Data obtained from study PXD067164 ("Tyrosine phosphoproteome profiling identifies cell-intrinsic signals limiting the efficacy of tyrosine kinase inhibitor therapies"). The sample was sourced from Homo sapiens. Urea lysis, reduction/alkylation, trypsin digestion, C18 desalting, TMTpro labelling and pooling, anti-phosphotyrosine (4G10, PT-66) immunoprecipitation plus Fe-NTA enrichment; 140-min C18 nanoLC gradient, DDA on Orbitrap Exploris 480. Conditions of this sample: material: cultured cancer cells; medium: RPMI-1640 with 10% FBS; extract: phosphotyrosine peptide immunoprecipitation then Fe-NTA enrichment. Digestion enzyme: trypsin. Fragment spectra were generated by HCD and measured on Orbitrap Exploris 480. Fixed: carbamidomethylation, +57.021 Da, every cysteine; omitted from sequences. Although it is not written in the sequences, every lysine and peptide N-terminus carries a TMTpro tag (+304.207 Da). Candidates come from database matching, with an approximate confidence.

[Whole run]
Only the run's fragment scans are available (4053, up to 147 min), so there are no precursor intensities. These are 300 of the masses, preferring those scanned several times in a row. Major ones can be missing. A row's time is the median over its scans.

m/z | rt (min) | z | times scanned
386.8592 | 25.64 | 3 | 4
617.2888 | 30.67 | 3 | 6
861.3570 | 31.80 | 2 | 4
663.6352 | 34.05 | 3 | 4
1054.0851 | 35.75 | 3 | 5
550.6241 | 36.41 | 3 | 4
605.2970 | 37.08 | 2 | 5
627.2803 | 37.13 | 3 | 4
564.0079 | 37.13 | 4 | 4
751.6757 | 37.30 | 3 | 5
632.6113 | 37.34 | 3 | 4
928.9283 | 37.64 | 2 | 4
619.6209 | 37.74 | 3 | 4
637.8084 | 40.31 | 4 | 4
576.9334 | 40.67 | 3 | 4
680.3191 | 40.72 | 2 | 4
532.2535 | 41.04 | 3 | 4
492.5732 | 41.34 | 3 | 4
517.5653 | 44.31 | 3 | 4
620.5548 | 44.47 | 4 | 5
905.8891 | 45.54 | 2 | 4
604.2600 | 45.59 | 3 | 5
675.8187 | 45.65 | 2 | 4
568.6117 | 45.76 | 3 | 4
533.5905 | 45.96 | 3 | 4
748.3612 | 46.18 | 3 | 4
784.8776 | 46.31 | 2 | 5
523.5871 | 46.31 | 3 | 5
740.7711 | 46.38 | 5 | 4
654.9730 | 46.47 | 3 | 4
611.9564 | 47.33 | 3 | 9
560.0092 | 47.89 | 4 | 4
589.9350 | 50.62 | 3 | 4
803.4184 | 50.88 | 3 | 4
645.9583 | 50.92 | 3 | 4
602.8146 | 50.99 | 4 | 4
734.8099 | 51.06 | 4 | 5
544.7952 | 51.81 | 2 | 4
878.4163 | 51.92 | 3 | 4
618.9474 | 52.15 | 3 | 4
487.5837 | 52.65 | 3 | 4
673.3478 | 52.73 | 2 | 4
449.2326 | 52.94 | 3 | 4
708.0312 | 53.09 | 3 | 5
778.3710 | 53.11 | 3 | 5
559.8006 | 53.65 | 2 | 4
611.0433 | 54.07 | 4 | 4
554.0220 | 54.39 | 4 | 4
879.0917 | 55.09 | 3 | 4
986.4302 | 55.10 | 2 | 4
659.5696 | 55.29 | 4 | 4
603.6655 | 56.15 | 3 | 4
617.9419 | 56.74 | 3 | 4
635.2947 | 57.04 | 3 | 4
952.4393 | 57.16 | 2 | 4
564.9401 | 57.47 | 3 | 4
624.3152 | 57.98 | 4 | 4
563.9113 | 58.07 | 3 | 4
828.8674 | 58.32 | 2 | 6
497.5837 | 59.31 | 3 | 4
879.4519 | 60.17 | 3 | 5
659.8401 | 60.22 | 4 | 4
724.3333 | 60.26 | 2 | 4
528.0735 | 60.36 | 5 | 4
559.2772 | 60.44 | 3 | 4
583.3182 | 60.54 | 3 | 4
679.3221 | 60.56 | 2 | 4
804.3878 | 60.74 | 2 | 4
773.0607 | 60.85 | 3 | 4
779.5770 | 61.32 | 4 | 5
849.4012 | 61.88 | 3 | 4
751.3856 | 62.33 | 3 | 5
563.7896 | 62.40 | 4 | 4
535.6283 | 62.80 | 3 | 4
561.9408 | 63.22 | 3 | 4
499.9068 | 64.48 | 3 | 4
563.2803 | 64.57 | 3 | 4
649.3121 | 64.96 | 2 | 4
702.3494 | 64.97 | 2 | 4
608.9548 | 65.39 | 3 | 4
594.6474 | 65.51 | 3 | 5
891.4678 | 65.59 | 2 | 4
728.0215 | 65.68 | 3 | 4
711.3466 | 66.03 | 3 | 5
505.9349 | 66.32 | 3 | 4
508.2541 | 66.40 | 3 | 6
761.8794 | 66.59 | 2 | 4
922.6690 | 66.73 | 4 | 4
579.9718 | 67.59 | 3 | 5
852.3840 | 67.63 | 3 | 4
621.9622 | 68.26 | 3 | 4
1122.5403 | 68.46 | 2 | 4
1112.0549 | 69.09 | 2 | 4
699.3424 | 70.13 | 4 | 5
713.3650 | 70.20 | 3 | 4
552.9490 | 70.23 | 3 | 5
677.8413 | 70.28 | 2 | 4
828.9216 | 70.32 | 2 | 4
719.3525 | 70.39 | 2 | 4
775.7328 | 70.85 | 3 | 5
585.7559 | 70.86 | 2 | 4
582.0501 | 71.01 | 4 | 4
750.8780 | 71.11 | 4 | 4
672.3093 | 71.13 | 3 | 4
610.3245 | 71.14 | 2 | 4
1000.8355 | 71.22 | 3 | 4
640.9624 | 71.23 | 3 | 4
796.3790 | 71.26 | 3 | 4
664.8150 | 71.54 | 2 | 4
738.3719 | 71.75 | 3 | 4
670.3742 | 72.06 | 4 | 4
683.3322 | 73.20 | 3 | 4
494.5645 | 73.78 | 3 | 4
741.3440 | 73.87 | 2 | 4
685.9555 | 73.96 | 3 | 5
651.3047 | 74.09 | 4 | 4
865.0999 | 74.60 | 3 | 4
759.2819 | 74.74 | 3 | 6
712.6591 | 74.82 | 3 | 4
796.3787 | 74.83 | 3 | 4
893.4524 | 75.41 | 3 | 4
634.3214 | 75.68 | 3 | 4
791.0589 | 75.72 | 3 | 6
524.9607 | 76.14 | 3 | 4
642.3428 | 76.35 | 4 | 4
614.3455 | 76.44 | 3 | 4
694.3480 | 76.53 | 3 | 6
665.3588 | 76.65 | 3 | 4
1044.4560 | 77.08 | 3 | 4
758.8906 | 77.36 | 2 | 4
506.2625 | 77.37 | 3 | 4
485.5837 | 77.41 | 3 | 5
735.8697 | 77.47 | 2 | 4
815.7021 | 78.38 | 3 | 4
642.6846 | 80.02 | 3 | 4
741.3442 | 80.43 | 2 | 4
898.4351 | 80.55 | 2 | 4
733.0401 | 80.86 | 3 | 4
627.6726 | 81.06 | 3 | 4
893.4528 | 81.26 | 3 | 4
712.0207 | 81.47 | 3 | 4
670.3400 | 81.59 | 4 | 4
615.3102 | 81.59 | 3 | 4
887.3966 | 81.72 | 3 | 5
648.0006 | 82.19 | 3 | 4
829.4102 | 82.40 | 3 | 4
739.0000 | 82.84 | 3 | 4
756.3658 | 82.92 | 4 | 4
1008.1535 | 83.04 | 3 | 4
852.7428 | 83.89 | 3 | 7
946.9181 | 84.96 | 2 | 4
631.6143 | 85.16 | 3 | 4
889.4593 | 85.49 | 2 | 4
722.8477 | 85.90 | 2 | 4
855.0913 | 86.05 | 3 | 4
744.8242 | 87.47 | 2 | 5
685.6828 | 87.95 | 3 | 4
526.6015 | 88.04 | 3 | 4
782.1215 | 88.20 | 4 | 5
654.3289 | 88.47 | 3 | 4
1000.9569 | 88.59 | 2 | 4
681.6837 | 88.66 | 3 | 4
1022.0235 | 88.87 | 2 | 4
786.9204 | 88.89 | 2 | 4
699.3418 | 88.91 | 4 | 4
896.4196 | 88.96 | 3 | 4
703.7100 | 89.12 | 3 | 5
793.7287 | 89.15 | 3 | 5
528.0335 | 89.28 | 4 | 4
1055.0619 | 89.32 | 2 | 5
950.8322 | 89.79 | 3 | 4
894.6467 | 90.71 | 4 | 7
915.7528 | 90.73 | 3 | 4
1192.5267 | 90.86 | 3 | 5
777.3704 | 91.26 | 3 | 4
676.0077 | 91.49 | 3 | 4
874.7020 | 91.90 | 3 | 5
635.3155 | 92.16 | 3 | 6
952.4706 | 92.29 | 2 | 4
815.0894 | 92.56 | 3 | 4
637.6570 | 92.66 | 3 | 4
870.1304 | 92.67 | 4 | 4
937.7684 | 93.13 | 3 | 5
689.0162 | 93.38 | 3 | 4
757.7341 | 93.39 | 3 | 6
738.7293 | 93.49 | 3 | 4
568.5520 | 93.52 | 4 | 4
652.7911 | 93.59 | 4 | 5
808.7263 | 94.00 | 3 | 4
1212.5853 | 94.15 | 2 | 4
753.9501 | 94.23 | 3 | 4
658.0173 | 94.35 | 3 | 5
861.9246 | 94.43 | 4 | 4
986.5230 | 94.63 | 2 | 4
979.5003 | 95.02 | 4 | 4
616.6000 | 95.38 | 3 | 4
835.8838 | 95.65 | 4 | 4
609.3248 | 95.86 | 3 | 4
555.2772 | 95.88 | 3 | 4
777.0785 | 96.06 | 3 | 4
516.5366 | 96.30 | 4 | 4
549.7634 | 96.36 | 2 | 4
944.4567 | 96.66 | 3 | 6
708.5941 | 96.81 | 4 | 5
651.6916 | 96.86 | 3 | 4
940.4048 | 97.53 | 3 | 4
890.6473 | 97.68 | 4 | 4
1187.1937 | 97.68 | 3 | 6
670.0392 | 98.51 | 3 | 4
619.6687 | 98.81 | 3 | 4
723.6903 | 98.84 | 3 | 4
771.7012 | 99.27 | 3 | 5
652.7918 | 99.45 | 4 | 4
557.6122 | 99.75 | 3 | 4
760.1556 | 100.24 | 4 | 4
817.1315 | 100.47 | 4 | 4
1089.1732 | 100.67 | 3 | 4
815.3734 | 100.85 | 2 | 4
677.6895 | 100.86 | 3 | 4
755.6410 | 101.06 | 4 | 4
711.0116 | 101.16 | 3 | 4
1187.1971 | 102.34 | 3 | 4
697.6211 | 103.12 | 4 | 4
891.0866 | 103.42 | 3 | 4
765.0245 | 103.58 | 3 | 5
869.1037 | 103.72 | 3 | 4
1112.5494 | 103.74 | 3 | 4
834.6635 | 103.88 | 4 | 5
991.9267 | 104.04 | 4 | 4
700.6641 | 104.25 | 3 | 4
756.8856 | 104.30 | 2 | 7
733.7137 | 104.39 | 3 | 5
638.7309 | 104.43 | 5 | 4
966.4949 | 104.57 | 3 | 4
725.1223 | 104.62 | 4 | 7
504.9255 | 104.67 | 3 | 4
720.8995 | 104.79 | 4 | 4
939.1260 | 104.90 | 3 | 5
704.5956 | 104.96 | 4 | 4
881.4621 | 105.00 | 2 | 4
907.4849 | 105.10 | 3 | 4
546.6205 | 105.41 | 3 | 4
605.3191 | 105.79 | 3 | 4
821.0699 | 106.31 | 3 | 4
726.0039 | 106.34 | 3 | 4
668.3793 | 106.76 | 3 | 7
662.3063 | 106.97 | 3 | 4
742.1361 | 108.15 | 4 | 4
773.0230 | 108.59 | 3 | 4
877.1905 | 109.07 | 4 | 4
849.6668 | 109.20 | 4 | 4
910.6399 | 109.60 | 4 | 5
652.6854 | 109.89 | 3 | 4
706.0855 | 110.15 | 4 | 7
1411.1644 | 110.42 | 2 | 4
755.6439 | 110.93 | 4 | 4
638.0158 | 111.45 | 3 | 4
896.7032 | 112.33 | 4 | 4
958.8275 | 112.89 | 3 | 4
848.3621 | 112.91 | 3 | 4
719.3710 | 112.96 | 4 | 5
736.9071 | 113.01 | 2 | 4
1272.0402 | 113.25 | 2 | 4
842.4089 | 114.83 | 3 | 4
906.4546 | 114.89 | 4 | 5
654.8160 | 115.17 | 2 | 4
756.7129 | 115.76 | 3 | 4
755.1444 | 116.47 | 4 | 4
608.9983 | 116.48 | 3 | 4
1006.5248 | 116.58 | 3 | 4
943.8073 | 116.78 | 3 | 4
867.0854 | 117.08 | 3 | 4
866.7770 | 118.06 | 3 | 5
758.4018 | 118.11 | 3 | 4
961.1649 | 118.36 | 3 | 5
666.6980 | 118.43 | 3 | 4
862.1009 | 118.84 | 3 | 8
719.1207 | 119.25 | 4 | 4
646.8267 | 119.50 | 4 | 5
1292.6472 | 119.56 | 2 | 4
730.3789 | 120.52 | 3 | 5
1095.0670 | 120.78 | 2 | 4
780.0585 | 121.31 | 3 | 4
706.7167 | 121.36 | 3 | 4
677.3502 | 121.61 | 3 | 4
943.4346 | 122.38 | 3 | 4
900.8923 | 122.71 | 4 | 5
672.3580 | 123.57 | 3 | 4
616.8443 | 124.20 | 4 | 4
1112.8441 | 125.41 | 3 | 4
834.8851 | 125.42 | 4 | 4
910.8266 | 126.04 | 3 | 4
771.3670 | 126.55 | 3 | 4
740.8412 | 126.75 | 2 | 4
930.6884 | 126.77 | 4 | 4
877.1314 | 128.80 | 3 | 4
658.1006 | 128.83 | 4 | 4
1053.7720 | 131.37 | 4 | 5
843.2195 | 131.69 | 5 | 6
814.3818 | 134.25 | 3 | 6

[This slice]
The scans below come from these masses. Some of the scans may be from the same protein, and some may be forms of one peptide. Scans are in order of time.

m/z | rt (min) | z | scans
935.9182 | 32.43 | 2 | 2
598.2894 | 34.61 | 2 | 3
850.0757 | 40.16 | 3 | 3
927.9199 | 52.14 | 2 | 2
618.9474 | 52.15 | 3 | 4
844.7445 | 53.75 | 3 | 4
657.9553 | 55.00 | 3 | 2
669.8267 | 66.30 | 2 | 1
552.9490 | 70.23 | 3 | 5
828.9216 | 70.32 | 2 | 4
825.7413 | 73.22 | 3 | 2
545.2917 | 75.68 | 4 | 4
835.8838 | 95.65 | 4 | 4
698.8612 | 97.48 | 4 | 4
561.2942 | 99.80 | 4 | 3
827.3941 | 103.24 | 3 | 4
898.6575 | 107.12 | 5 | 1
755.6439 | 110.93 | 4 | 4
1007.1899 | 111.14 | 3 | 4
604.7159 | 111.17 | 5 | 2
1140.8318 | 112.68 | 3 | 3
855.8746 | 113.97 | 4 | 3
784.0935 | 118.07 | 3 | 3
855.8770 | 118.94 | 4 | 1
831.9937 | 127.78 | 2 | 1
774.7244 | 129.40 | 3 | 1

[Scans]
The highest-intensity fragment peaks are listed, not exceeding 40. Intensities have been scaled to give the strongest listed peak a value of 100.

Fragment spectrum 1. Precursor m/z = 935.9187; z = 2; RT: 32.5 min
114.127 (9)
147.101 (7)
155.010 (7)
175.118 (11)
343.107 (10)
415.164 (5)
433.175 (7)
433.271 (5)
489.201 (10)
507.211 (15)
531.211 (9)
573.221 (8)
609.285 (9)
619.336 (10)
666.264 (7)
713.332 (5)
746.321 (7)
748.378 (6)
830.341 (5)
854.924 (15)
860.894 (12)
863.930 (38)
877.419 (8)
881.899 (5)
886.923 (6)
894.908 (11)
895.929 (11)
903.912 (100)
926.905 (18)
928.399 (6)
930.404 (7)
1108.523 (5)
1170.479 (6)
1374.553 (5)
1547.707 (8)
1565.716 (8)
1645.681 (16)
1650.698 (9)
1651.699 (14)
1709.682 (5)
Peptide: QADEEM(+15.99)TGY(+79.97)VATR - 0.98
Source protein: Mitogen-activated protein kinase 11 (MAPK11, Q15759)
Assignments:
* 175.12 = y1
* 433.27 = b1
* 619.34 = b3
* 746.32 = y6
* 748.38 = b4
* 830.34 = y7-NH3
* 877.42 = b5
* 886.92 = prec-H3PO4++
* 903.91 = prec-CH4SO++
* 926.91 = prec-H2O++
* 930.40 = y8-CH4SO
* 1374.55 = y12-CH4SO

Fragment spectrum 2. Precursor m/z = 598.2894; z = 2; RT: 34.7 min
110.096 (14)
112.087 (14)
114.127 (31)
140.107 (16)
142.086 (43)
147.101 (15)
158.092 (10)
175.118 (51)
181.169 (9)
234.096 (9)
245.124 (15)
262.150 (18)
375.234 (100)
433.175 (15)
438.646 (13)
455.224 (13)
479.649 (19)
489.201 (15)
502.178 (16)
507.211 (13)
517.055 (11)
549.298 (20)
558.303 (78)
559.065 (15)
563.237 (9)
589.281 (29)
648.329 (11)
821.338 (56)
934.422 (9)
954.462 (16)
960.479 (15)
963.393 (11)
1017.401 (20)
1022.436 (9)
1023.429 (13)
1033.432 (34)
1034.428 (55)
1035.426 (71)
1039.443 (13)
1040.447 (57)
Peptide: Y(+79.97)GTDLSR - 0.98
Source protein: Sodium/potassium-transporting ATPase subunit alpha-1 (ATP1A1, P05023)
Assignments:
* 112.09 = R-NH3 immonium
* 158.09 = y1-NH3
* 175.12 = y1
* 245.12 = y2-NH3
* 262.15 = y2
* 375.23 = y3
* 549.30 = prec-H3PO4++
* 589.28 = prec-H2O++
* 648.33 = y6
* 821.34 = b4
* 934.42 = b5

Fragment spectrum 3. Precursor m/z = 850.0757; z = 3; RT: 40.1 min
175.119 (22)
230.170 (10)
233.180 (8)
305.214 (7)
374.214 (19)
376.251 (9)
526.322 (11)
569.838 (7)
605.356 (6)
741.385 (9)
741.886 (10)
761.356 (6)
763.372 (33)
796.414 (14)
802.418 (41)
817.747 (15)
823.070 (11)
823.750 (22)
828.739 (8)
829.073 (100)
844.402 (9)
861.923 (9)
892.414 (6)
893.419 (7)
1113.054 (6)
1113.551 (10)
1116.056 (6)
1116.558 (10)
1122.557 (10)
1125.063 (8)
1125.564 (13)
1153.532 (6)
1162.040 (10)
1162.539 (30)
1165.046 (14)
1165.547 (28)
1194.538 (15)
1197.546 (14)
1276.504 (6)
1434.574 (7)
Peptide: AGKGESAGY(+79.97)M(+15.99)EPYEAQR - 0.99
Source protein: SH2 domain-containing adapter protein B (SHB, Q15464)
Assignments:
* 175.12 = y1
* 305.21 = intact tag
* 374.21 = y3
* 376.25 = b1
* 526.32 = b5++
* 569.84 = b6++
* 605.36 = b7++
* 763.37 = y6
* 828.74 = prec-CH4SO+++
* 844.40 = prec-NH3+++
* 892.41 = y7
* 893.42 = b11++

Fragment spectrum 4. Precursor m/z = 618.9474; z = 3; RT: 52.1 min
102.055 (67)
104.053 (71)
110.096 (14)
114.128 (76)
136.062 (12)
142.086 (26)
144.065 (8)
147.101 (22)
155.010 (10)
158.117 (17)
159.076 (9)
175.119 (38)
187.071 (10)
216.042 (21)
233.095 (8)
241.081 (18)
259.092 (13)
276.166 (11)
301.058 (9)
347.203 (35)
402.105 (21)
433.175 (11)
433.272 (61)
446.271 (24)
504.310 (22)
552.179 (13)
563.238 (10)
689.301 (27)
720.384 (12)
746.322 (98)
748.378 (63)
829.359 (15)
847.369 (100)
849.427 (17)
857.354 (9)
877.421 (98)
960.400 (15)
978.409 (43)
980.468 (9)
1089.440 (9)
Compared with scan 1, the neutral mass is about 16.00 Da lighter. The peaks in common include scan 1's b1, b4, b5, y1 and y6.
Peptide: QADEEMTGY(+79.97)VATR - 0.99
Source protein: Mitogen-activated protein kinase 11 (MAPK11, Q15759)
Assignments:
* 102.06 = E immonium
* 104.05 = M immonium
* 159.08 = internal TG
* 175.12 = y1
* 187.07 = internal AD
* 216.04 = Y(ph) immonium
* 233.10 = internal MT
* 241.08 = internal EE-H2O
* 259.09 = internal EE
* 276.17 = y2
* 301.06 = internal GY(+79.97)
* 347.20 = y3
* 402.11 = internal TGY(+79.97)
* 433.27 = b1
* 446.27 = y4
* 504.31 = b2
* 689.30 = y5
* 720.38 = a4
* 746.32 = y6
* 748.38 = b4
* 829.36 = y7-H2O
* 847.37 = y7
* 849.43 = a5
* 877.42 = b5
* 960.40 = y8-H2O
* 978.41 = y8
* 1089.44 = y9-H2O

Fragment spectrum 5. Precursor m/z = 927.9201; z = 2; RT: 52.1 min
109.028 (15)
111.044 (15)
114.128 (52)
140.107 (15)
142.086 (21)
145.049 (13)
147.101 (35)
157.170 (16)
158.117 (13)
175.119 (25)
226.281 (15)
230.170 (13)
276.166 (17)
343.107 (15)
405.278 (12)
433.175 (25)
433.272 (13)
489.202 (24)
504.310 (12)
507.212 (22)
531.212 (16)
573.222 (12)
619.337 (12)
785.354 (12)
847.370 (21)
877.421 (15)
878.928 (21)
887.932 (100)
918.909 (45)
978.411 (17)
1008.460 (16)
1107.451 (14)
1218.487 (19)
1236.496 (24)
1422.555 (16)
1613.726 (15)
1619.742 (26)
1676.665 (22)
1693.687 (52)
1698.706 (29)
Same neutral mass as scan 4, in a different charge state and at about the same time. Shared peaks include that scan's b1, b2, b5, y1, y2, y7 and y8.
Peptide: QADEEMTGY(+79.97)VATR - 0.99
Source protein: Mitogen-activated protein kinase 11 (MAPK11, Q15759)
Assignments:
* 175.12 = y1
* 276.17 = y2
* 405.28 = a1
* 433.27 = b1
* 504.31 = b2
* 619.34 = b3
* 847.37 = y7
* 877.42 = b5
* 878.93 = prec-H3PO4++
* 918.91 = prec-H2O++
* 978.41 = y8
* 1008.46 = b6
* 1107.45 = y9
* 1218.49 = y10-H2O
* 1236.50 = y10
* 1422.56 = y12

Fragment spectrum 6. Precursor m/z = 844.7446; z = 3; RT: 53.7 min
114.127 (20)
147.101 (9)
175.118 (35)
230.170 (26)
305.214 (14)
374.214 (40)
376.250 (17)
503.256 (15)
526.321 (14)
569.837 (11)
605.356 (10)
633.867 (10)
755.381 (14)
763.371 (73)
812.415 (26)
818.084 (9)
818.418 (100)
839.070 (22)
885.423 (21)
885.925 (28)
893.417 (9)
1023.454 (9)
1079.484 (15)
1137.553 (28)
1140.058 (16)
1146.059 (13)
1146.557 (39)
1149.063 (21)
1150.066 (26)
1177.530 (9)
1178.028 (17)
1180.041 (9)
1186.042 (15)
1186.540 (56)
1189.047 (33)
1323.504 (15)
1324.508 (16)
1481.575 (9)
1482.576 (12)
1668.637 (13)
Against scan 3, the neutral mass is about 15.99 Da lighter. Recurring here: that scan's b1, b5++, b6++, b7++, y1, y3 and y6. Moved by the same mass, divided by the ion's charge: that scan's b11++ to 885.42.
Peptide: AGKGESAGY(+79.97)MEPYEAQR - 0.99
Source protein: SH2 domain-containing adapter protein B (SHB, Q15464)
Assignments:
* 175.12 = y1
* 305.21 = intact tag
* 374.21 = y3
* 376.25 = b1
* 503.26 = y4
* 526.32 = b5++
* 569.84 = b6++
* 605.36 = b7++
* 633.87 = b8++
* 755.38 = b9++
* 763.37 = y6
* 839.07 = prec-NH3+++
* 885.42 = b11++
* 885.93 = b11++ M+1
* 1023.45 = y8
* 1323.50 = y10
* 1324.51 = y10 M+1
* 1481.58 = y12
* 1482.58 = y12 M+1

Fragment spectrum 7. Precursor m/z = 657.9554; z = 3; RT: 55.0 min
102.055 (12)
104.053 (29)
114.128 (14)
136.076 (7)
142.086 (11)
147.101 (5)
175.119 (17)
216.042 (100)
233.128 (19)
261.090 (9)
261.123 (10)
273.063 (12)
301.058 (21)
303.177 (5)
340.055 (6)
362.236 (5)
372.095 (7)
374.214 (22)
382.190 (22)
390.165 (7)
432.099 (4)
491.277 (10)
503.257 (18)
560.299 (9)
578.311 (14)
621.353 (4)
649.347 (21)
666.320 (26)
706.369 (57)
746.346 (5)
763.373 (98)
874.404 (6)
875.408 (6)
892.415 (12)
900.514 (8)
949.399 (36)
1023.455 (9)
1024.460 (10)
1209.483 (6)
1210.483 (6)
Relative to scan 6, the neutral mass is about 560.37 Da lighter. The peaks in common include scan 6's y1, y3, y4, y6 and y8.
Peptide: GESAGY(+79.97)MEPYEAQR - 0.99
Source protein: SH2 domain-containing adapter protein B (SHB, Q15464)
Assignments:
* 102.06 = E immonium
* 104.05 = M immonium
* 136.08 = Y immonium
* 175.12 = y1
* 216.04 = Y(ph) immonium
* 233.13 = internal PY-CO
* 261.09 = internal ME
* 261.12 = internal PY
* 273.06 = internal GY(+79.97)-CO
* 301.06 = internal GY(+79.97)
* 303.18 = y2
* 362.24 = b1
* 372.10 = internal AGY(+79.97)
* 374.21 = y3
* 382.19 = y6++
* 390.17 = internal EPY
* 432.10 = internal GY(+79.97)M
* 491.28 = b2
* 503.26 = y4
* 560.30 = b3-H2O
* 578.31 = b3
* 621.35 = a4
* 649.35 = b4
* 666.32 = y5
* 706.37 = b5
* 746.35 = y6-NH3
* 763.37 = y6
* 874.40 = y7-H2O
* 892.42 = y7
* 949.40 = b6
* 1023.46 = y8
* 1024.46 = y8 M+1
* 1209.48 = b8
* 1210.48 = b8 M+1

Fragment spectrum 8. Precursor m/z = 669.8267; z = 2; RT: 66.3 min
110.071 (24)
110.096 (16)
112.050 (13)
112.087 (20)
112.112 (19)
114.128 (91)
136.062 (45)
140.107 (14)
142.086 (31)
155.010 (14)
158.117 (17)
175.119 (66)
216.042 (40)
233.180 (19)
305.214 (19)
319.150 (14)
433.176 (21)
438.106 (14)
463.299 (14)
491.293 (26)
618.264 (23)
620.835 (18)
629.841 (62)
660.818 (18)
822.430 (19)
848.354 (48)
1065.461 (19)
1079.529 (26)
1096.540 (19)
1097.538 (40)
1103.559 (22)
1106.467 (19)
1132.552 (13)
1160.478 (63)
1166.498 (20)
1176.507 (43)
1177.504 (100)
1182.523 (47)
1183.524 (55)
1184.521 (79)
Peptide: WTETY(+79.97)VR - 0.99
Source protein: Eukaryotic translation initiation factor 3 subunit B (EIF3B, P55884)
Assignments:
* 112.09 = R-NH3 immonium
* 175.12 = y1
* 216.04 = Y(ph) immonium
* 305.21 = intact tag
* 463.30 = a1
* 491.29 = b1
* 618.26 = y4
* 620.84 = prec-H3PO4++
* 660.82 = prec-H2O++
* 822.43 = b4
* 848.35 = y6
* 1065.46 = b5

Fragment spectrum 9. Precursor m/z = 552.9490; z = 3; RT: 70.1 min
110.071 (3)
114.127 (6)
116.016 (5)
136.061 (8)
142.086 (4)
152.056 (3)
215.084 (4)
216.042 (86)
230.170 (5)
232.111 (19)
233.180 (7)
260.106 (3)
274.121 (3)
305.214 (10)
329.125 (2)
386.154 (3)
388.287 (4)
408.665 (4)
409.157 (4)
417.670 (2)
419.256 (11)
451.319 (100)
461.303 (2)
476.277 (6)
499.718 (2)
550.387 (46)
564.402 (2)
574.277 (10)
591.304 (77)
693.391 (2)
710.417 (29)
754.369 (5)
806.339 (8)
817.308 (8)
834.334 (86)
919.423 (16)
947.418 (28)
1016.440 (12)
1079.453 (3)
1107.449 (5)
Peptide: NGDY(+79.97)LCVK - 0.99
Source protein: Eukaryotic translation initiation factor 3 subunit B (EIF3B, P55884)
Assignments:
* 216.04 = Y(ph) immonium
* 232.11 = internal CV-CO
* 260.11 = internal CV
* 274.12 = internal LC
* 305.21 = intact tag
* 419.26 = b1
* 451.32 = y1
* 476.28 = b2
* 550.39 = y2
* 574.28 = b3-NH3
* 591.30 = b3
* 693.39 = y3-NH3
* 710.42 = y3
* 806.34 = a4
* 817.31 = b4-NH3
* 834.33 = b4
* 919.42 = a5
* 947.42 = b5
* 1079.45 = a6
* 1107.45 = b6

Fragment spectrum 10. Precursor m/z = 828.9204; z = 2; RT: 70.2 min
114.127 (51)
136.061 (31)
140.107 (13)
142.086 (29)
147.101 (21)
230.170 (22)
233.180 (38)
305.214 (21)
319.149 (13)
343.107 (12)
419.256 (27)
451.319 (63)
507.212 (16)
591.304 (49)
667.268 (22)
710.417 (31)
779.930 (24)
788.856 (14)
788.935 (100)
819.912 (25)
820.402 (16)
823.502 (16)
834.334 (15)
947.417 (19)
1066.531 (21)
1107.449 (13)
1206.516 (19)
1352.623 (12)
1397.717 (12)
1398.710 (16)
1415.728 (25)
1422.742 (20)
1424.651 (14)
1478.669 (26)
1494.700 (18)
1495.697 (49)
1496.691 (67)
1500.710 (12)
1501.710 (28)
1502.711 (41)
Same neutral mass as scan 9, at another charge and at about the same time. The peaks in common include scan 9's b1, b3, b4, b5, b6, y1 and y3.
Peptide: NGDY(+79.97)LCVK - 0.99
Source protein: Eukaryotic translation initiation factor 3 subunit B (EIF3B, P55884)
Assignments:
* 305.21 = intact tag
* 419.26 = b1
* 451.32 = y1
* 591.30 = b3
* 710.42 = y3
* 779.93 = prec-H3PO4++
* 819.91 = prec-H2O++
* 820.40 = prec-NH3++
* 823.50 = y4
* 834.33 = b4
* 947.42 = b5
* 1066.53 = y5
* 1107.45 = b6
* 1206.52 = b7

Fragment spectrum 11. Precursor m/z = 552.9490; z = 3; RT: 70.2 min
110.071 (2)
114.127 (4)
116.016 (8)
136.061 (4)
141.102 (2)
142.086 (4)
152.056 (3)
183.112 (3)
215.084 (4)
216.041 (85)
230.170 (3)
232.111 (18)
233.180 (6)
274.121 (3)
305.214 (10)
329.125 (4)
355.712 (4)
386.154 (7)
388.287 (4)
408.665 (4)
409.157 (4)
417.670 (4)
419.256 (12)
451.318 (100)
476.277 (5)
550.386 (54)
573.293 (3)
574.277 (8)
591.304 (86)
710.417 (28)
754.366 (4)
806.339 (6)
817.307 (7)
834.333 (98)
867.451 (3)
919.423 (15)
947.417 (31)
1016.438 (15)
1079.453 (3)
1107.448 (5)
The same precursor as scan 9 and at about the same time. The peaks in common include that scan's b2, b3, b4, b5, b6, y1, y2 and y3.
Peptide: NGDY(+79.97)LCVK - 0.99
Source protein: Eukaryotic translation initiation factor 3 subunit B (EIF3B, P55884)
Assignments:
* 216.04 = Y(ph) immonium
* 274.12 = internal LC
* 305.21 = intact tag
* 355.71 = y3++
* 419.26 = b1
* 451.32 = y1
* 476.28 = b2
* 550.39 = y2
* 573.29 = b3-H2O
* 574.28 = b3-NH3
* 591.30 = b3
* 710.42 = y3
* 806.34 = a4
* 817.31 = b4-NH3
* 834.33 = b4
* 919.42 = a5
* 947.42 = b5
* 1079.45 = a6
* 1107.45 = b6

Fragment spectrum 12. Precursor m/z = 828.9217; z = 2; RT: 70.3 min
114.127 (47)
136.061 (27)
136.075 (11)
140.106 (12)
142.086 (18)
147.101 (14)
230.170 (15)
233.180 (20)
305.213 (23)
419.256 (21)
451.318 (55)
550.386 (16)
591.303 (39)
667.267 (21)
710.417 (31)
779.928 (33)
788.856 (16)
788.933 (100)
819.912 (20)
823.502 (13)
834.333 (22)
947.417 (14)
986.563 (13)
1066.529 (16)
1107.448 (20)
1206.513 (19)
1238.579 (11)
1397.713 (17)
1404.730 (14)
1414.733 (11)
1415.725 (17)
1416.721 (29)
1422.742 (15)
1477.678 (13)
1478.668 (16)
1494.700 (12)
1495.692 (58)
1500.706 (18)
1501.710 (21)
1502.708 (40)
Same precursor as scan 10 and at about the same time. Shared peaks include scan 10's b4, b5, b6, b7, y1, y3, y4 and y5.
Peptide: NGDY(+79.97)LCVK - 0.99
Source protein: Eukaryotic translation initiation factor 3 subunit B (EIF3B, P55884)
Assignments:
* 136.08 = Y immonium
* 305.21 = intact tag
* 419.26 = b1
* 451.32 = y1
* 550.39 = y2
* 591.30 = b3
* 710.42 = y3
* 779.93 = prec-H3PO4++
* 819.91 = prec-H2O++
* 823.50 = y4
* 834.33 = b4
* 947.42 = b5
* 1066.53 = y5
* 1107.45 = b6
* 1206.51 = b7
* 1238.58 = y7

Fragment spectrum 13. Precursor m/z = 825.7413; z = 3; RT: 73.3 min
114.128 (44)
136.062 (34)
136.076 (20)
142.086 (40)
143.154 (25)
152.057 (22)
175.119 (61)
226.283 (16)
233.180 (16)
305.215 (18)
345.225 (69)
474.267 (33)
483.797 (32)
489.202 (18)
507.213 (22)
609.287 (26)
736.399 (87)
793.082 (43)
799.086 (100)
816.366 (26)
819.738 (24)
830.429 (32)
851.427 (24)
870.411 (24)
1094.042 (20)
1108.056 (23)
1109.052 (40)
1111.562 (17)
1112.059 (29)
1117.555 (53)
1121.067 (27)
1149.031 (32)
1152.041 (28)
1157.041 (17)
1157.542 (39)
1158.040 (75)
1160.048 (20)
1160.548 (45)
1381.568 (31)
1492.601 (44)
Peptide: NKDQGTY(+79.97)EDYVEGLR - 0.98
Source protein: Myosin light polypeptide 6 (MYL6, P60660)
Assignments:
* 136.08 = Y immonium
* 175.12 = y1
* 305.22 = intact tag
* 345.23 = y3
* 474.27 = y4
* 483.80 = b3++
* 736.40 = y6
* 793.08 = prec-H3PO4+++
* 819.74 = prec-H2O+++
* 851.43 = y7
* 870.41 = b9++
* 1381.57 = y11
* 1492.60 = y12-NH3

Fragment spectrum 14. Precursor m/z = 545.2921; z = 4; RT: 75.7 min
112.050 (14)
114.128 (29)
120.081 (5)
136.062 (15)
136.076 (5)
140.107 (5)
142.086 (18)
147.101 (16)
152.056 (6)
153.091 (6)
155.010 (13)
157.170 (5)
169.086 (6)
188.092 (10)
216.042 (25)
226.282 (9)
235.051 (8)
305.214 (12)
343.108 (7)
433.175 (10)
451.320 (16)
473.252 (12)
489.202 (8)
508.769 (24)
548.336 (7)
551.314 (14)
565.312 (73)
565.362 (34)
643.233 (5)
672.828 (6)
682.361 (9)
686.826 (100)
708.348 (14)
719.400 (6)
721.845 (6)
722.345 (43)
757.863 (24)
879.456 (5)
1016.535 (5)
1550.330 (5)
Peptide: REEPEALY(+79.97)AAVNK - 0.99
Source protein: Intersectin-2 (ITSN2, Q9NZM3)
Assignments:
* 136.08 = Y immonium
* 216.04 = Y(ph) immonium
* 305.21 = intact tag
* 451.32 = y1
* 473.25 = b5++
* 508.77 = b6++
* 548.34 = y2-NH3
* 565.31 = b7++
* 565.36 = y2
* 686.83 = b8++
* 719.40 = b3
* 722.35 = b9++
* 757.86 = b10++
* 1016.54 = b6

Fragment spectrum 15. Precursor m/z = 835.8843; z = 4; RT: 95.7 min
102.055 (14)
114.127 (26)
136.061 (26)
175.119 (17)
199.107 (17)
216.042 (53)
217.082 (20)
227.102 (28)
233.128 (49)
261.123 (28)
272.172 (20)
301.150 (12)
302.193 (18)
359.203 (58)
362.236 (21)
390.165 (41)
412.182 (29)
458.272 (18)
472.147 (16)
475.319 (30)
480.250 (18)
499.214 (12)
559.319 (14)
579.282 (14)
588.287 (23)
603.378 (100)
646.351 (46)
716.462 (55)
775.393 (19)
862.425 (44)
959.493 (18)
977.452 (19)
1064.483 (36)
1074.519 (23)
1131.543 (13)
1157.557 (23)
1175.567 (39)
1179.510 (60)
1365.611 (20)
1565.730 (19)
Peptide: GIQLY(+79.97)DTPYEPEGQSVDSDSESTVSPR - 0.99
Source protein: SH2 domain-containing adapter protein B (SHB, Q15464)
Assignments:
* 102.06 = E immonium
* 175.12 = y1
* 199.11 = internal TP
* 216.04 = Y(ph) immonium
* 217.08 = internal DT
* 227.10 = internal EP
* 233.13 = internal PY-CO
* 261.12 = internal PY
* 272.17 = y2
* 359.20 = y3
* 362.24 = b1
* 390.17 = internal PYE
* 412.18 = internal PEGQ
* 458.27 = y4
* 472.15 = internal LY(+79.97)D
* 475.32 = b2
* 499.21 = internal PEGQS
* 559.32 = y5
* 603.38 = b3
* 646.35 = y6
* 716.46 = b4
* 775.39 = y7
* 862.43 = y8
* 959.49 = b5
* 977.45 = y9
* 1064.48 = y10
* 1074.52 = b6
* 1157.56 = b7-H2O
* 1175.57 = b7
* 1179.51 = y11
* 1365.61 = y13

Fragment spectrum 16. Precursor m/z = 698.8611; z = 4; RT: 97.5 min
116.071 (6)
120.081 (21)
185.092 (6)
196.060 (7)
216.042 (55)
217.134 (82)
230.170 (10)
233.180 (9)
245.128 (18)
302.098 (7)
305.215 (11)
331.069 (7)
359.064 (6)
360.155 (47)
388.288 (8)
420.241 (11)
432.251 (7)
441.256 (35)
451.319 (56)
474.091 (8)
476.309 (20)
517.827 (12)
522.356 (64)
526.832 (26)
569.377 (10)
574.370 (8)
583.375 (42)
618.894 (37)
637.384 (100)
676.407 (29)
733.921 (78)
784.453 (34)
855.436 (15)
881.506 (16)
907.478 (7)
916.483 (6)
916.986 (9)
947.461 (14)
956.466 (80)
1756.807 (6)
Peptide: DKVTIADDY(+79.97)SDPFDAK - 0.98
Source protein: SH2 domain-containing adapter protein B (SHB, Q15464)
Assignments:
* 120.08 = F immonium
* 216.04 = Y(ph) immonium
* 217.13 = internal PF-CO
* 245.13 = internal PF
* 302.10 = internal ADD
* 305.22 = intact tag
* 331.07 = internal Y(+79.97)S
* 359.06 = internal DY(+79.97)
* 360.16 = internal DPF
* 420.24 = b1
* 432.25 = y5-H2O++
* 441.26 = y5++
* 451.32 = y1
* 474.09 = internal DDY(+79.97)
* 476.31 = b3++
* 517.83 = b4-H2O++
* 522.36 = y2
* 526.83 = b4++
* 574.37 = b5-H2O++
* 583.38 = b5++
* 618.89 = b6++
* 637.38 = y3
* 676.41 = b7++
* 733.92 = b8++
* 784.45 = y4
* 855.44 = b9++
* 881.51 = y5
* 947.46 = b11-H2O++
* 956.47 = b11++

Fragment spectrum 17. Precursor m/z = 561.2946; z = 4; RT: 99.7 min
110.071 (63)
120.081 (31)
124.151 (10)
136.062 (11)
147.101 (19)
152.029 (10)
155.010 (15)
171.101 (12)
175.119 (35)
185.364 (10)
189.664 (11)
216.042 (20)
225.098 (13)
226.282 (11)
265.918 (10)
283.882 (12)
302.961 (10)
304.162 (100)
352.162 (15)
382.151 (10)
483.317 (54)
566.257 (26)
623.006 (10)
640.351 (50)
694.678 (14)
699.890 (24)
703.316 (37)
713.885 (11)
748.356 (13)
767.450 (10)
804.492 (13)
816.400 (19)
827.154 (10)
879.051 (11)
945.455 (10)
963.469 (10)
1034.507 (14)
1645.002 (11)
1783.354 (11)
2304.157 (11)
Peptide: LKDY(+79.97)AFIHFDER - 0.99
Source protein: Heterogeneous nuclear ribonucleoprotein Q (SYNCRIP, O60506)
Assignments:
* 110.07 = H immonium
* 120.08 = F immonium
* 175.12 = y1
* 216.04 = Y(ph) immonium
* 304.16 = y2
* 352.16 = y5++
* 483.32 = b3++
* 566.26 = y4
* 640.35 = b5++
* 703.32 = y5
* 713.89 = b6++
* 816.40 = y6
* 945.46 = y7-H2O
* 963.47 = y7
* 1034.51 = y8

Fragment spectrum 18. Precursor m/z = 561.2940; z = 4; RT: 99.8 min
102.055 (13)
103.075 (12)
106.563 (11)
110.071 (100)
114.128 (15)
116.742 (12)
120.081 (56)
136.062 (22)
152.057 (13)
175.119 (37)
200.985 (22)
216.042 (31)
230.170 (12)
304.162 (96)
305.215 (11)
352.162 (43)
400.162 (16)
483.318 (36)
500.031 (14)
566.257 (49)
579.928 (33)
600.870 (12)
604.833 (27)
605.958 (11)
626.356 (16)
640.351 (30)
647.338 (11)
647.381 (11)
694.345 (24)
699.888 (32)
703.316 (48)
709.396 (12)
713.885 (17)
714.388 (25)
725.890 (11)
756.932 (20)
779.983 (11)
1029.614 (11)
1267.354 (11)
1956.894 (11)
Same precursor as scan 17 and at about the same time. The peaks in common include scan 17's b3++, b5++, b6++, y1, y2, y4, y5 and y5++.
Peptide: LKDY(+79.97)AFIHFDER - 0.99
Source protein: Heterogeneous nuclear ribonucleoprotein Q (SYNCRIP, O60506)
Assignments:
* 102.06 = E immonium
* 110.07 = H immonium
* 120.08 = F immonium
* 175.12 = y1
* 216.04 = Y(ph) immonium
* 304.16 = y2
* 305.22 = intact tag
* 352.16 = y5++
* 400.16 = internal HFD
* 483.32 = b3++
* 566.26 = y4
* 604.83 = b4++
* 640.35 = b5++
* 703.32 = y5
* 713.89 = b6++
* 714.39 = b6++ M+1

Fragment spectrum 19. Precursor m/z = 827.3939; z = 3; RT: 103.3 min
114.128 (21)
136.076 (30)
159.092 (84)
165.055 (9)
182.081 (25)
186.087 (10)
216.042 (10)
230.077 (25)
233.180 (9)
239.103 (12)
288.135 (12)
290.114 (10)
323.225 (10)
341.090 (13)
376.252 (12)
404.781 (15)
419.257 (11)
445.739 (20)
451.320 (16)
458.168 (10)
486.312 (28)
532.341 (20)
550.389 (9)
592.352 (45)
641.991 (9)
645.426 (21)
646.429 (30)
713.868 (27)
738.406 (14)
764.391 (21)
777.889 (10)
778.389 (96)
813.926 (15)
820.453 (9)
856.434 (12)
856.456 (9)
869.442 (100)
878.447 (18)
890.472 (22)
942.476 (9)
Peptide: AKYPDY(+79.97)EVTWANDGY - 0.98
Source protein: 14 kDa phosphohistidine phosphatase (PHPT1, Q9NRX4)
Assignments:
* 136.08 = Y immonium
* 159.09 = W immonium
* 182.08 = y1
* 186.09 = internal AN
* 216.04 = Y(ph) immonium
* 230.08 = internal ND
* 239.10 = y2
* 288.14 = internal TW
* 376.25 = b1
* 404.78 = b2++
* 486.31 = b3++
* 592.35 = b5++
* 713.87 = b6++
* 778.39 = b7++
* 869.44 = b9-H2O++
* 878.45 = b9++

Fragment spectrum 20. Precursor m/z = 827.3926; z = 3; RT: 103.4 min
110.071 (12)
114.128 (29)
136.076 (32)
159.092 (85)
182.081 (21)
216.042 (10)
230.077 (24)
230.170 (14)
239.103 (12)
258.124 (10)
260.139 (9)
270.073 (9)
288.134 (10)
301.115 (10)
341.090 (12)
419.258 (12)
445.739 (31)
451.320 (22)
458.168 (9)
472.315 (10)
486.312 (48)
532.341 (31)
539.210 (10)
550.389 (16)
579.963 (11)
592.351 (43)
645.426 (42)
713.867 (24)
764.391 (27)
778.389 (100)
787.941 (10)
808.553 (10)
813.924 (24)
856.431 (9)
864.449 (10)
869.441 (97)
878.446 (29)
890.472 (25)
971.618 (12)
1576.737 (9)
The same precursor as scan 19 and at about the same time. Shared peaks include that scan's b3++, b5++, b6++, b7++, b9++, y1 and y2.
Peptide: AKYPDY(+79.97)EVTWANDGY - 0.99
Source protein: 14 kDa phosphohistidine phosphatase (PHPT1, Q9NRX4)
Assignments:
* 136.08 = Y immonium
* 159.09 = W immonium
* 182.08 = y1
* 216.04 = Y(ph) immonium
* 230.08 = internal ND
* 239.10 = y2
* 258.12 = internal WA
* 260.14 = internal TW-CO
* 288.13 = internal TW
* 301.12 = internal AND
* 486.31 = b3++
* 539.21 = y5
* 592.35 = b5++
* 713.87 = b6++
* 778.39 = b7++
* 808.55 = b2
* 869.44 = b9-H2O++
* 878.45 = b9++
* 971.62 = b3

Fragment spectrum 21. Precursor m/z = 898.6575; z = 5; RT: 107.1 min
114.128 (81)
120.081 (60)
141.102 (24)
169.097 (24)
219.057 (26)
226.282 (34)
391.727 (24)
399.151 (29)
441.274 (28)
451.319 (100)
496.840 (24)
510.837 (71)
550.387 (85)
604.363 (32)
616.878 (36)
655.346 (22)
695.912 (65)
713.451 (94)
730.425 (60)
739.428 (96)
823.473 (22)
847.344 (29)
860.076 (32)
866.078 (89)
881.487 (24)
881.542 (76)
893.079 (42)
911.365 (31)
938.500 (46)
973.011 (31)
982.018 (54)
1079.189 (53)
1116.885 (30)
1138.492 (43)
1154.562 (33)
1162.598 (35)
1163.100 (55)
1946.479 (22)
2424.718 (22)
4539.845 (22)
Peptide: KPSVPDSASPADDSFVDPGERLY(+79.97)DLNM(+15.99)PAYVK - 0.90
Source protein: SH2/SH3 adapter protein NCK1 (NCK1, P16333)
Assignments:
* 120.08 = F immonium
* 141.10 = internal PA-CO
* 169.10 = internal PA
* 399.15 = internal PADD
* 441.27 = y5++
* 451.32 = y1
* 510.84 = b4++
* 550.39 = y2
* 616.88 = b6++
* 695.91 = b8++
* 713.45 = y3
* 730.43 = b9-H2O++
* 739.43 = b9++
* 823.47 = b11++
* 881.54 = y5
* 938.50 = b13++
* 973.01 = b14-H2O++
* 982.02 = b14++
* 1154.56 = b26+++
* 1162.60 = b17++
* 1163.10 = b17++ M+1

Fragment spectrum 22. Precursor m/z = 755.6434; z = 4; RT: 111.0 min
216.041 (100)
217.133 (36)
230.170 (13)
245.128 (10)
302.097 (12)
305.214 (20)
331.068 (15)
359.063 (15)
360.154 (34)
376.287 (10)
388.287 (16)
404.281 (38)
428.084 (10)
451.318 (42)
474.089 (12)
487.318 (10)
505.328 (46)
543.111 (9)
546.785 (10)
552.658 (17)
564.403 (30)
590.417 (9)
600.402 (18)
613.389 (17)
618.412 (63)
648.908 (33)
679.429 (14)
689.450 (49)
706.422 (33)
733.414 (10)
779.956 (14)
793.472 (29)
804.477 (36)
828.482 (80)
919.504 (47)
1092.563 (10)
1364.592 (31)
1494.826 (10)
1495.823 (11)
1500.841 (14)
Peptide: VTIADDY(+79.97)SDPFDAKNDLK - 0.85; alternatively VTIADDYS(+79.97)DPFDAKNDLK - 0.15
Source protein: SH2 domain-containing adapter protein B (SHB, Q15464)
Assignments for the first candidate:
* 216.04 = Y(ph) immonium
* 217.13 = internal PF-CO
* 245.13 = internal PF
* 302.10 = internal ADD
* 305.21 = intact tag
* 331.07 = internal Y(+79.97)S
* 359.06 = internal DY(+79.97)
* 360.15 = internal DPF
* 376.29 = a1
* 404.28 = b1
* 451.32 = y1
* 474.09 = internal DDY(+79.97)
* 487.32 = b2-H2O
* 505.33 = b2
* 552.66 = y9+++
* 564.40 = y2
* 590.42 = a3
* 600.40 = b3-H2O
* 613.39 = y5++
* 618.41 = b3
* 648.91 = y6++
* 679.43 = y3
* 689.45 = b4
* 706.42 = y7++
* 733.41 = internal DAKN
* 779.96 = y8++
* 793.47 = y4
* 804.48 = b5
* 828.48 = y9++
* 919.50 = b6
* 1364.59 = b9

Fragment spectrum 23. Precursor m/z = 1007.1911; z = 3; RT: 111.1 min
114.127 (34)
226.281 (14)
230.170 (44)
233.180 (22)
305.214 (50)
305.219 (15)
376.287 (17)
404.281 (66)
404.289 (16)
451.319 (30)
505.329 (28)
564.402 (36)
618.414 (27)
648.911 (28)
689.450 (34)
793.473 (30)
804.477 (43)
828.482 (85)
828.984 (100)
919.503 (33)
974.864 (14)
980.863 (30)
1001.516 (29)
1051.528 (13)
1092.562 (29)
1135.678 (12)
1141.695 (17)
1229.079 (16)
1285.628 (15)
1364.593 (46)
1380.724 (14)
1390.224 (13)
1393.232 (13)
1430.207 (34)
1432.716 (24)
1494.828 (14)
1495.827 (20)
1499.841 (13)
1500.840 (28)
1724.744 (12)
Same neutral mass as scan 22, in a different charge state and at about the same time. The peaks in common include that scan's b5, b6, b9, y1, y2, y4, y6++ and y9++.
Peptide: VTIADDY(+79.97)SDPFDAKNDLK - 0.98
Source protein: SH2 domain-containing adapter protein B (SHB, Q15464)
Assignments:
* 305.21 = intact tag
* 376.29 = a1
* 404.28 = b1
* 451.32 = y1
* 505.33 = b2
* 564.40 = y2
* 618.41 = b3
* 648.91 = y6++
* 689.45 = b4
* 793.47 = y4
* 804.48 = b5
* 828.48 = y9++
* 828.98 = y9++ M+1
* 919.50 = b6
* 1001.52 = prec-NH3+++
* 1364.59 = b9

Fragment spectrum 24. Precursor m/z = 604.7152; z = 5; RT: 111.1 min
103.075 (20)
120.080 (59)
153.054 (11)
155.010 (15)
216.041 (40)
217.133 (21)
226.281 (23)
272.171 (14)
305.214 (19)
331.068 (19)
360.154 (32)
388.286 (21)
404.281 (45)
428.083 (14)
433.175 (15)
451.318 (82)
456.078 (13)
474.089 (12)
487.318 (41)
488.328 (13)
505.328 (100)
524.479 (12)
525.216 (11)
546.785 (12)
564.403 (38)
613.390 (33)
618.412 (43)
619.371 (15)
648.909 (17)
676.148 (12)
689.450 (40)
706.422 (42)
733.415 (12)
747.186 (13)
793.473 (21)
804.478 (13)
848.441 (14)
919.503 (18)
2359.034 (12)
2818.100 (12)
Same neutral mass as scan 22, in a different charge state and at about the same time. Shared peaks include scan 22's b5, b6, y1, y2, y4, y5++, y6++ and y7++.
Peptide: VTIADDY(+79.97)SDPFDAKNDLK - 0.70; alternatively VTIADDYS(+79.97)DPFDAKNDLK - 0.25
Source protein: SH2 domain-containing adapter protein B (SHB, Q15464)
Assignments for the first candidate:
* 120.08 = F immonium
* 216.04 = Y(ph) immonium
* 305.21 = intact tag
* 331.07 = internal Y(+79.97)S
* 360.15 = internal DPF
* 404.28 = b1
* 451.32 = y1
* 474.09 = internal DDY(+79.97)
* 487.32 = b2-H2O
* 505.33 = b2
* 564.40 = y2
* 613.39 = y5++
* 618.41 = b3
* 619.37 = internal DAK
* 648.91 = y6++
* 689.45 = b4
* 706.42 = y7++
* 733.42 = internal DAKN
* 793.47 = y4
* 804.48 = b5
* 919.50 = b6

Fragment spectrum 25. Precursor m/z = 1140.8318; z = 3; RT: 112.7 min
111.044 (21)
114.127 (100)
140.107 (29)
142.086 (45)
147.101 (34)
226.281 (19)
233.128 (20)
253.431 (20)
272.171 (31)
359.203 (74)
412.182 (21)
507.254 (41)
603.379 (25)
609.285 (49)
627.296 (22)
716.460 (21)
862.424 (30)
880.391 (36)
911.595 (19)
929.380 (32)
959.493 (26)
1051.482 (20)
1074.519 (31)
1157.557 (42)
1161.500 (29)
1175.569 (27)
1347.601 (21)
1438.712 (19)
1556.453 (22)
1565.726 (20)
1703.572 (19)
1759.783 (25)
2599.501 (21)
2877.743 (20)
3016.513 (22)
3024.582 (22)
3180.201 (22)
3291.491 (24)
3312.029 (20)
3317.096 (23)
Compared with scan 15, the neutral mass is about 79.97 Da heavier. The peaks in common include scan 15's b3, b4, b5, b6, b7, y2, y3 and y8.
Peptide: GIQLY(+79.97)DTPYEPEGQSVDS(+79.97)DSESTVSPR - 0.80
Source protein: SH2 domain-containing adapter protein B (SHB, Q15464), if the peptide is right
Assignments:
* 272.17 = y2
* 359.20 = y3
* 412.18 = internal PEGQ
* 603.38 = b3
* 716.46 = b4
* 862.42 = y8
* 959.49 = b5
* 1074.52 = b6
* 1157.56 = b7-H2O
* 1161.50 = y11-H3PO4
* 1175.57 = b7
* 1347.60 = y13-H3PO4

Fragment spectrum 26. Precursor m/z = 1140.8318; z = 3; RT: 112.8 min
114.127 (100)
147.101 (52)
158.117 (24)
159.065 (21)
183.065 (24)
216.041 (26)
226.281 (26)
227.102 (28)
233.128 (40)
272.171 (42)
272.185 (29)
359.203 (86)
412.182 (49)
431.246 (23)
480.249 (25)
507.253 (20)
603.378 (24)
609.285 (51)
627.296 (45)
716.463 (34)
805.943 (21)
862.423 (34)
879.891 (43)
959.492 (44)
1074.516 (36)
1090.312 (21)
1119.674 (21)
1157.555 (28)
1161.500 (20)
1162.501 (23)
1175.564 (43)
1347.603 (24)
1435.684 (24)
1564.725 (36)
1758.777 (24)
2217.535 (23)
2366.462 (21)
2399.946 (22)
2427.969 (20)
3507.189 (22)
Compared with scan 15, this peptide measures about 79.97 Da heavier. The peaks in common include that scan's b3, b4, b5, b6, b7, y2, y3 and y8.
Peptide: GIQLY(+79.97)DTPYEPEGQSVDS(+79.97)DSESTVSPR - 0.80
Source protein: SH2 domain-containing adapter protein B (SHB, Q15464), if the peptide is right
Assignments:
* 216.04 = Y(ph) immonium
* 227.10 = internal EP
* 272.17 = y2
* 359.20 = y3
* 412.18 = internal PEGQ
* 603.38 = b3
* 716.46 = b4
* 862.42 = y8
* 879.89 = y17-H3PO4++
* 959.49 = b5
* 1074.52 = b6
* 1157.56 = b7-H2O
* 1161.50 = y11-H3PO4
* 1162.50 = y11-H3PO4 M+1
* 1175.56 = b7
* 1347.60 = y13-H3PO4
* 1435.68 = b9
* 1564.73 = b10
* 1758.78 = y17-H3PO4

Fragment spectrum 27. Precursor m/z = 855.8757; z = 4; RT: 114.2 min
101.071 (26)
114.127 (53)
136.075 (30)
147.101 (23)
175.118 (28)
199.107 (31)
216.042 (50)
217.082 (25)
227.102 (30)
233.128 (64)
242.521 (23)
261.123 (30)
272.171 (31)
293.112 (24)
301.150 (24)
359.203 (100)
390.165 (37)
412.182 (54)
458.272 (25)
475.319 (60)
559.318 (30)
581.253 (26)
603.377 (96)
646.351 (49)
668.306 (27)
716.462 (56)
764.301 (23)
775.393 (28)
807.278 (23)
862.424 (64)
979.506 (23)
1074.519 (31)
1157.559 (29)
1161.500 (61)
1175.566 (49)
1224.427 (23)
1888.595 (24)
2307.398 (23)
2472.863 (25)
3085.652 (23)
Against scan 15, the neutral mass is about 79.97 Da heavier. Recurring here: that scan's y1, y2, y3, y4, y5, y6, y7 and y8.
Peptide: GIQLY(+79.97)DTPYEPEGQSVDS(+79.97)DSESTVSPR - 0.98
Source protein: SH2 domain-containing adapter protein B (SHB, Q15464)
Assignments:
* 101.07 = Q immonium
* 136.08 = Y immonium
* 175.12 = y1
* 199.11 = internal TP
* 216.04 = Y(ph) immonium
* 217.08 = internal DT
* 227.10 = internal EP
* 233.13 = internal PY-CO
* 261.12 = internal PY
* 272.17 = y2
* 293.11 = internal YE
* 359.20 = y3
* 390.17 = internal PYE
* 412.18 = internal PEGQ
* 458.27 = y4
* 475.32 = b2
* 559.32 = y5
* 581.25 = y11-H3PO4++
* 603.38 = b3
* 646.35 = y6
* 716.46 = b4
* 775.39 = y7
* 862.42 = y8
* 1074.52 = b6
* 1157.56 = b7-H2O
* 1161.50 = y11-H3PO4
* 1175.57 = b7

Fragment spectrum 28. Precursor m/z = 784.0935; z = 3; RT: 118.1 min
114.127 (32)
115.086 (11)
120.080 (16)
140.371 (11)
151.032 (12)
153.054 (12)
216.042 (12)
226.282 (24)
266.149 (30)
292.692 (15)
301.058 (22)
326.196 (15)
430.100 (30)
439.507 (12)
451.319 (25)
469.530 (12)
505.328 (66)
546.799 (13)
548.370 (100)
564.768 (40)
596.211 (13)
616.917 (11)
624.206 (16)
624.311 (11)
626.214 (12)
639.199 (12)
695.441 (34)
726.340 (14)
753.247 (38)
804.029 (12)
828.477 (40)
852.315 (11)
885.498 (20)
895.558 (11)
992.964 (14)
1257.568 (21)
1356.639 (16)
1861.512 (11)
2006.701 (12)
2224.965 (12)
Peptide: VTPPEGY(+79.97)EVVTVFPK - 0.99
Source protein: PDZ and LIM domain protein 1 (PDLIM1, O00151)
Assignments:
* 120.08 = F immonium
* 216.04 = Y(ph) immonium
* 301.06 = internal GY(+79.97)
* 430.10 = internal EGY(+79.97)
* 451.32 = y1
* 505.33 = b2
* 548.37 = y2
* 624.21 = internal PPEGY(+79.97)
* 695.44 = y3
* 753.25 = internal PPEGY(+79.97)E
* 828.48 = b5
* 885.50 = b6
* 895.56 = y5
* 1257.57 = b8
* 1356.64 = b9

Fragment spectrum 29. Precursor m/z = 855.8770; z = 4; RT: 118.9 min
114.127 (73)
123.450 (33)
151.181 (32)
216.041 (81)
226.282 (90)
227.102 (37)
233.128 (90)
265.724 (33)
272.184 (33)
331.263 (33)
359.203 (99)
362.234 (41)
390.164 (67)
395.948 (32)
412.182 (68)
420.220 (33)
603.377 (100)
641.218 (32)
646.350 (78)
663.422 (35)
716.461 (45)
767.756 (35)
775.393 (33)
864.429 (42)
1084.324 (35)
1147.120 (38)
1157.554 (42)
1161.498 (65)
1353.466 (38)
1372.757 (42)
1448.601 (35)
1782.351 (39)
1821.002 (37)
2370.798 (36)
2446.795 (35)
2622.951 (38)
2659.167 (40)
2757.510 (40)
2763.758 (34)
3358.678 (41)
Peptide: GIQLY(+79.97)DTPY(+79.97)EPEGQSVDSDSESTVSPR - 0.25; alternatively GIQLY(+79.97)DT(+79.97)PYEPEGQSVDSDSESTVSPR - 0.15; alternatively GIQLY(+79.97)DTPYEPEGQSVDSDS(+79.97)ESTVSPR - 0.10; alternatively GIQLY(+79.97)DTPYEPEGQSVDS(+79.97)DSESTVSPR - 0.10
Source protein: SH2 domain-containing adapter protein B (SHB, Q15464), if the peptide is right
Assignments for the first candidate:
* 216.04 = Y(ph) immonium
* 359.20 = y3
* 362.23 = b1
* 412.18 = internal PEGQ
* 603.38 = b3
* 646.35 = y6
* 716.46 = b4
* 775.39 = y7
* 1157.55 = b7-H2O
* 1161.50 = y11-H2O

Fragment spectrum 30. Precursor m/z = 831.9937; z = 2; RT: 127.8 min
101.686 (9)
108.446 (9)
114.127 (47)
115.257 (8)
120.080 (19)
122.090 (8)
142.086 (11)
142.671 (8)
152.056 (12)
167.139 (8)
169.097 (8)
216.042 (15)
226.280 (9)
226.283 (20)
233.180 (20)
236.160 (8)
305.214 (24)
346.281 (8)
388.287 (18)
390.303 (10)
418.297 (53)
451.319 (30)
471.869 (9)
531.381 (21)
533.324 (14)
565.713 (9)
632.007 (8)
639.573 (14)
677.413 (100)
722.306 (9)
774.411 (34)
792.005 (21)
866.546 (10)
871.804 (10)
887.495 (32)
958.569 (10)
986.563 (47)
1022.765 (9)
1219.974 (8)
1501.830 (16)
Peptide: LIY(+79.97)LVPEK - 0.99
Source protein: Intersectin-2 (ITSN2, Q9NZM3)
Assignments:
* 216.04 = Y(ph) immonium
* 305.21 = intact tag
* 390.30 = a1
* 418.30 = b1
* 451.32 = y1
* 531.38 = b2
* 677.41 = y3
* 774.41 = b3
* 887.50 = b4
* 958.57 = a5
* 986.56 = b5

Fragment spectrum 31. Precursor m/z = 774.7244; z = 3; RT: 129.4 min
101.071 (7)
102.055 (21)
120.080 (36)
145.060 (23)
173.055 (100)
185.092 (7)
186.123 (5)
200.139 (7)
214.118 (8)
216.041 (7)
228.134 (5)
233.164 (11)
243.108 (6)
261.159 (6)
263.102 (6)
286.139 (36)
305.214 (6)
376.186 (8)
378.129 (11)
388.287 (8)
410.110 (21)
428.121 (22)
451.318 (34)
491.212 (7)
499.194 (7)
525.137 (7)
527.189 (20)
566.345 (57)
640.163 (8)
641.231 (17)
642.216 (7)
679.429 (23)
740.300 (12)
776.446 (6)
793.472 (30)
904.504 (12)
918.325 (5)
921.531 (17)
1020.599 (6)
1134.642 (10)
Peptide: SVS(+79.97)WNDDGDAVIIDK - 0.35; alternatively S(+79.97)VSWNDDGDAVIIDK - 0.05
Source protein: Heat shock transcription factor, X-linked member 3 (HSFX3, A0A1B0GWH4) (or a close relative), if the peptide is right
Assignments for the first candidate:
* 305.21 = intact tag
* 451.32 = y1
* 566.35 = y2
* 679.43 = y3

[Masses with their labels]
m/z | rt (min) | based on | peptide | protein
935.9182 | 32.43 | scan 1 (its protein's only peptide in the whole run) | QADEEM(+15.99)TGY(+79.97)VATR | MAPK11 (rests on one peptide)
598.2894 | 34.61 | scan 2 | Y(+79.97)GTDLSR | ATP1A1
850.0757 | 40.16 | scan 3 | AGKGESAGY(+79.97)M(+15.99)EPYEAQR | SHB
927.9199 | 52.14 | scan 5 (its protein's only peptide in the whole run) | QADEEMTGY(+79.97)VATR | MAPK11 (rests on one peptide)
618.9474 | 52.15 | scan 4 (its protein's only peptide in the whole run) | QADEEMTGY(+79.97)VATR | MAPK11 (rests on one peptide)
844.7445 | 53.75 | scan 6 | AGKGESAGY(+79.97)MEPYEAQR | SHB
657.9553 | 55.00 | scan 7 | GESAGY(+79.97)MEPYEAQR | SHB
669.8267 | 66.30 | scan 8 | WTETY(+79.97)VR | EIF3B
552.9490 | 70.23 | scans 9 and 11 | NGDY(+79.97)LCVK | EIF3B
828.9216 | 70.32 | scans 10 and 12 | NGDY(+79.97)LCVK | EIF3B
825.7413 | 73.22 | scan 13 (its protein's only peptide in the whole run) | NKDQGTY(+79.97)EDYVEGLR | MYL6 (rests on one peptide)
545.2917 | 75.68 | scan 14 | REEPEALY(+79.97)AAVNK | ITSN2
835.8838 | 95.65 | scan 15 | GIQLY(+79.97)DTPYEPEGQSVDSDSESTVSPR | SHB
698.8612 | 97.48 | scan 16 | DKVTIADDY(+79.97)SDPFDAK | SHB
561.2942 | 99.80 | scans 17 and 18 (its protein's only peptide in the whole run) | LKDY(+79.97)AFIHFDER | SYNCRIP (rests on one peptide)
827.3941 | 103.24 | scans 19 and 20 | AKYPDY(+79.97)EVTWANDGY | PHPT1
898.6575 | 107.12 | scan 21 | KPSVPDSASPADDSFVDPGERLY(+79.97)DLNM(+15.99)PAYVK | NCK1
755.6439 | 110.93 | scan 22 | VTIADDY(+79.97)SDPFDAKNDLK (site uncertain) | SHB
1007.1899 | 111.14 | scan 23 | VTIADDY(+79.97)SDPFDAKNDLK | SHB
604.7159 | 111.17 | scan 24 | VTIADDY(+79.97)SDPFDAKNDLK (site uncertain) | SHB
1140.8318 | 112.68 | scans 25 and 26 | GIQLY(+79.97)DTPYEPEGQSVDS(+79.97)DSESTVSPR (uncertain) | SHB, if the peptide is right
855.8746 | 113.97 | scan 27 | GIQLY(+79.97)DTPYEPEGQSVDS(+79.97)DSESTVSPR | SHB
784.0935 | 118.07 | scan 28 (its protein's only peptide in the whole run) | VTPPEGY(+79.97)EVVTVFPK | PDLIM1 (rests on one peptide)
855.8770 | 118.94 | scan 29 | GIQLY(+79.97)DTPY(+79.97)EPEGQSVDSDSESTVSPR (only a guess) | SHB, if the peptide is right
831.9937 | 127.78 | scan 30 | LIY(+79.97)LVPEK | ITSN2
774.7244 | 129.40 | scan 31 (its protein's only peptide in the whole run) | SVS(+79.97)WNDDGDAVIIDK (only a guess) | HSFX3 (or a close relative), if the peptide is right (rests on one peptide)

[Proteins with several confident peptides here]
- Scans 3, 6, 7, 15, 16, 22, 23, 24 and 27: 5 peptides of SH2 domain-containing adapter protein B (SHB, Q15464). These scans cover residues 238-257, 260-276 and 293-319 of its 509 residues. Scans 25, 26 and 29 may belong here too.
- Scans 8, 9, 10, 11 and 12: 2 peptides of Eukaryotic translation initiation factor 3 subunit B (EIF3B, P55884). These scans cover residues 335-341 and 522-529 of its 814 residues.
- Scans 14 and 30: 2 peptides of Intersectin-2 (ITSN2, Q9NZM3). These scans cover residues 551-558 and 961-973 of its 1697 residues.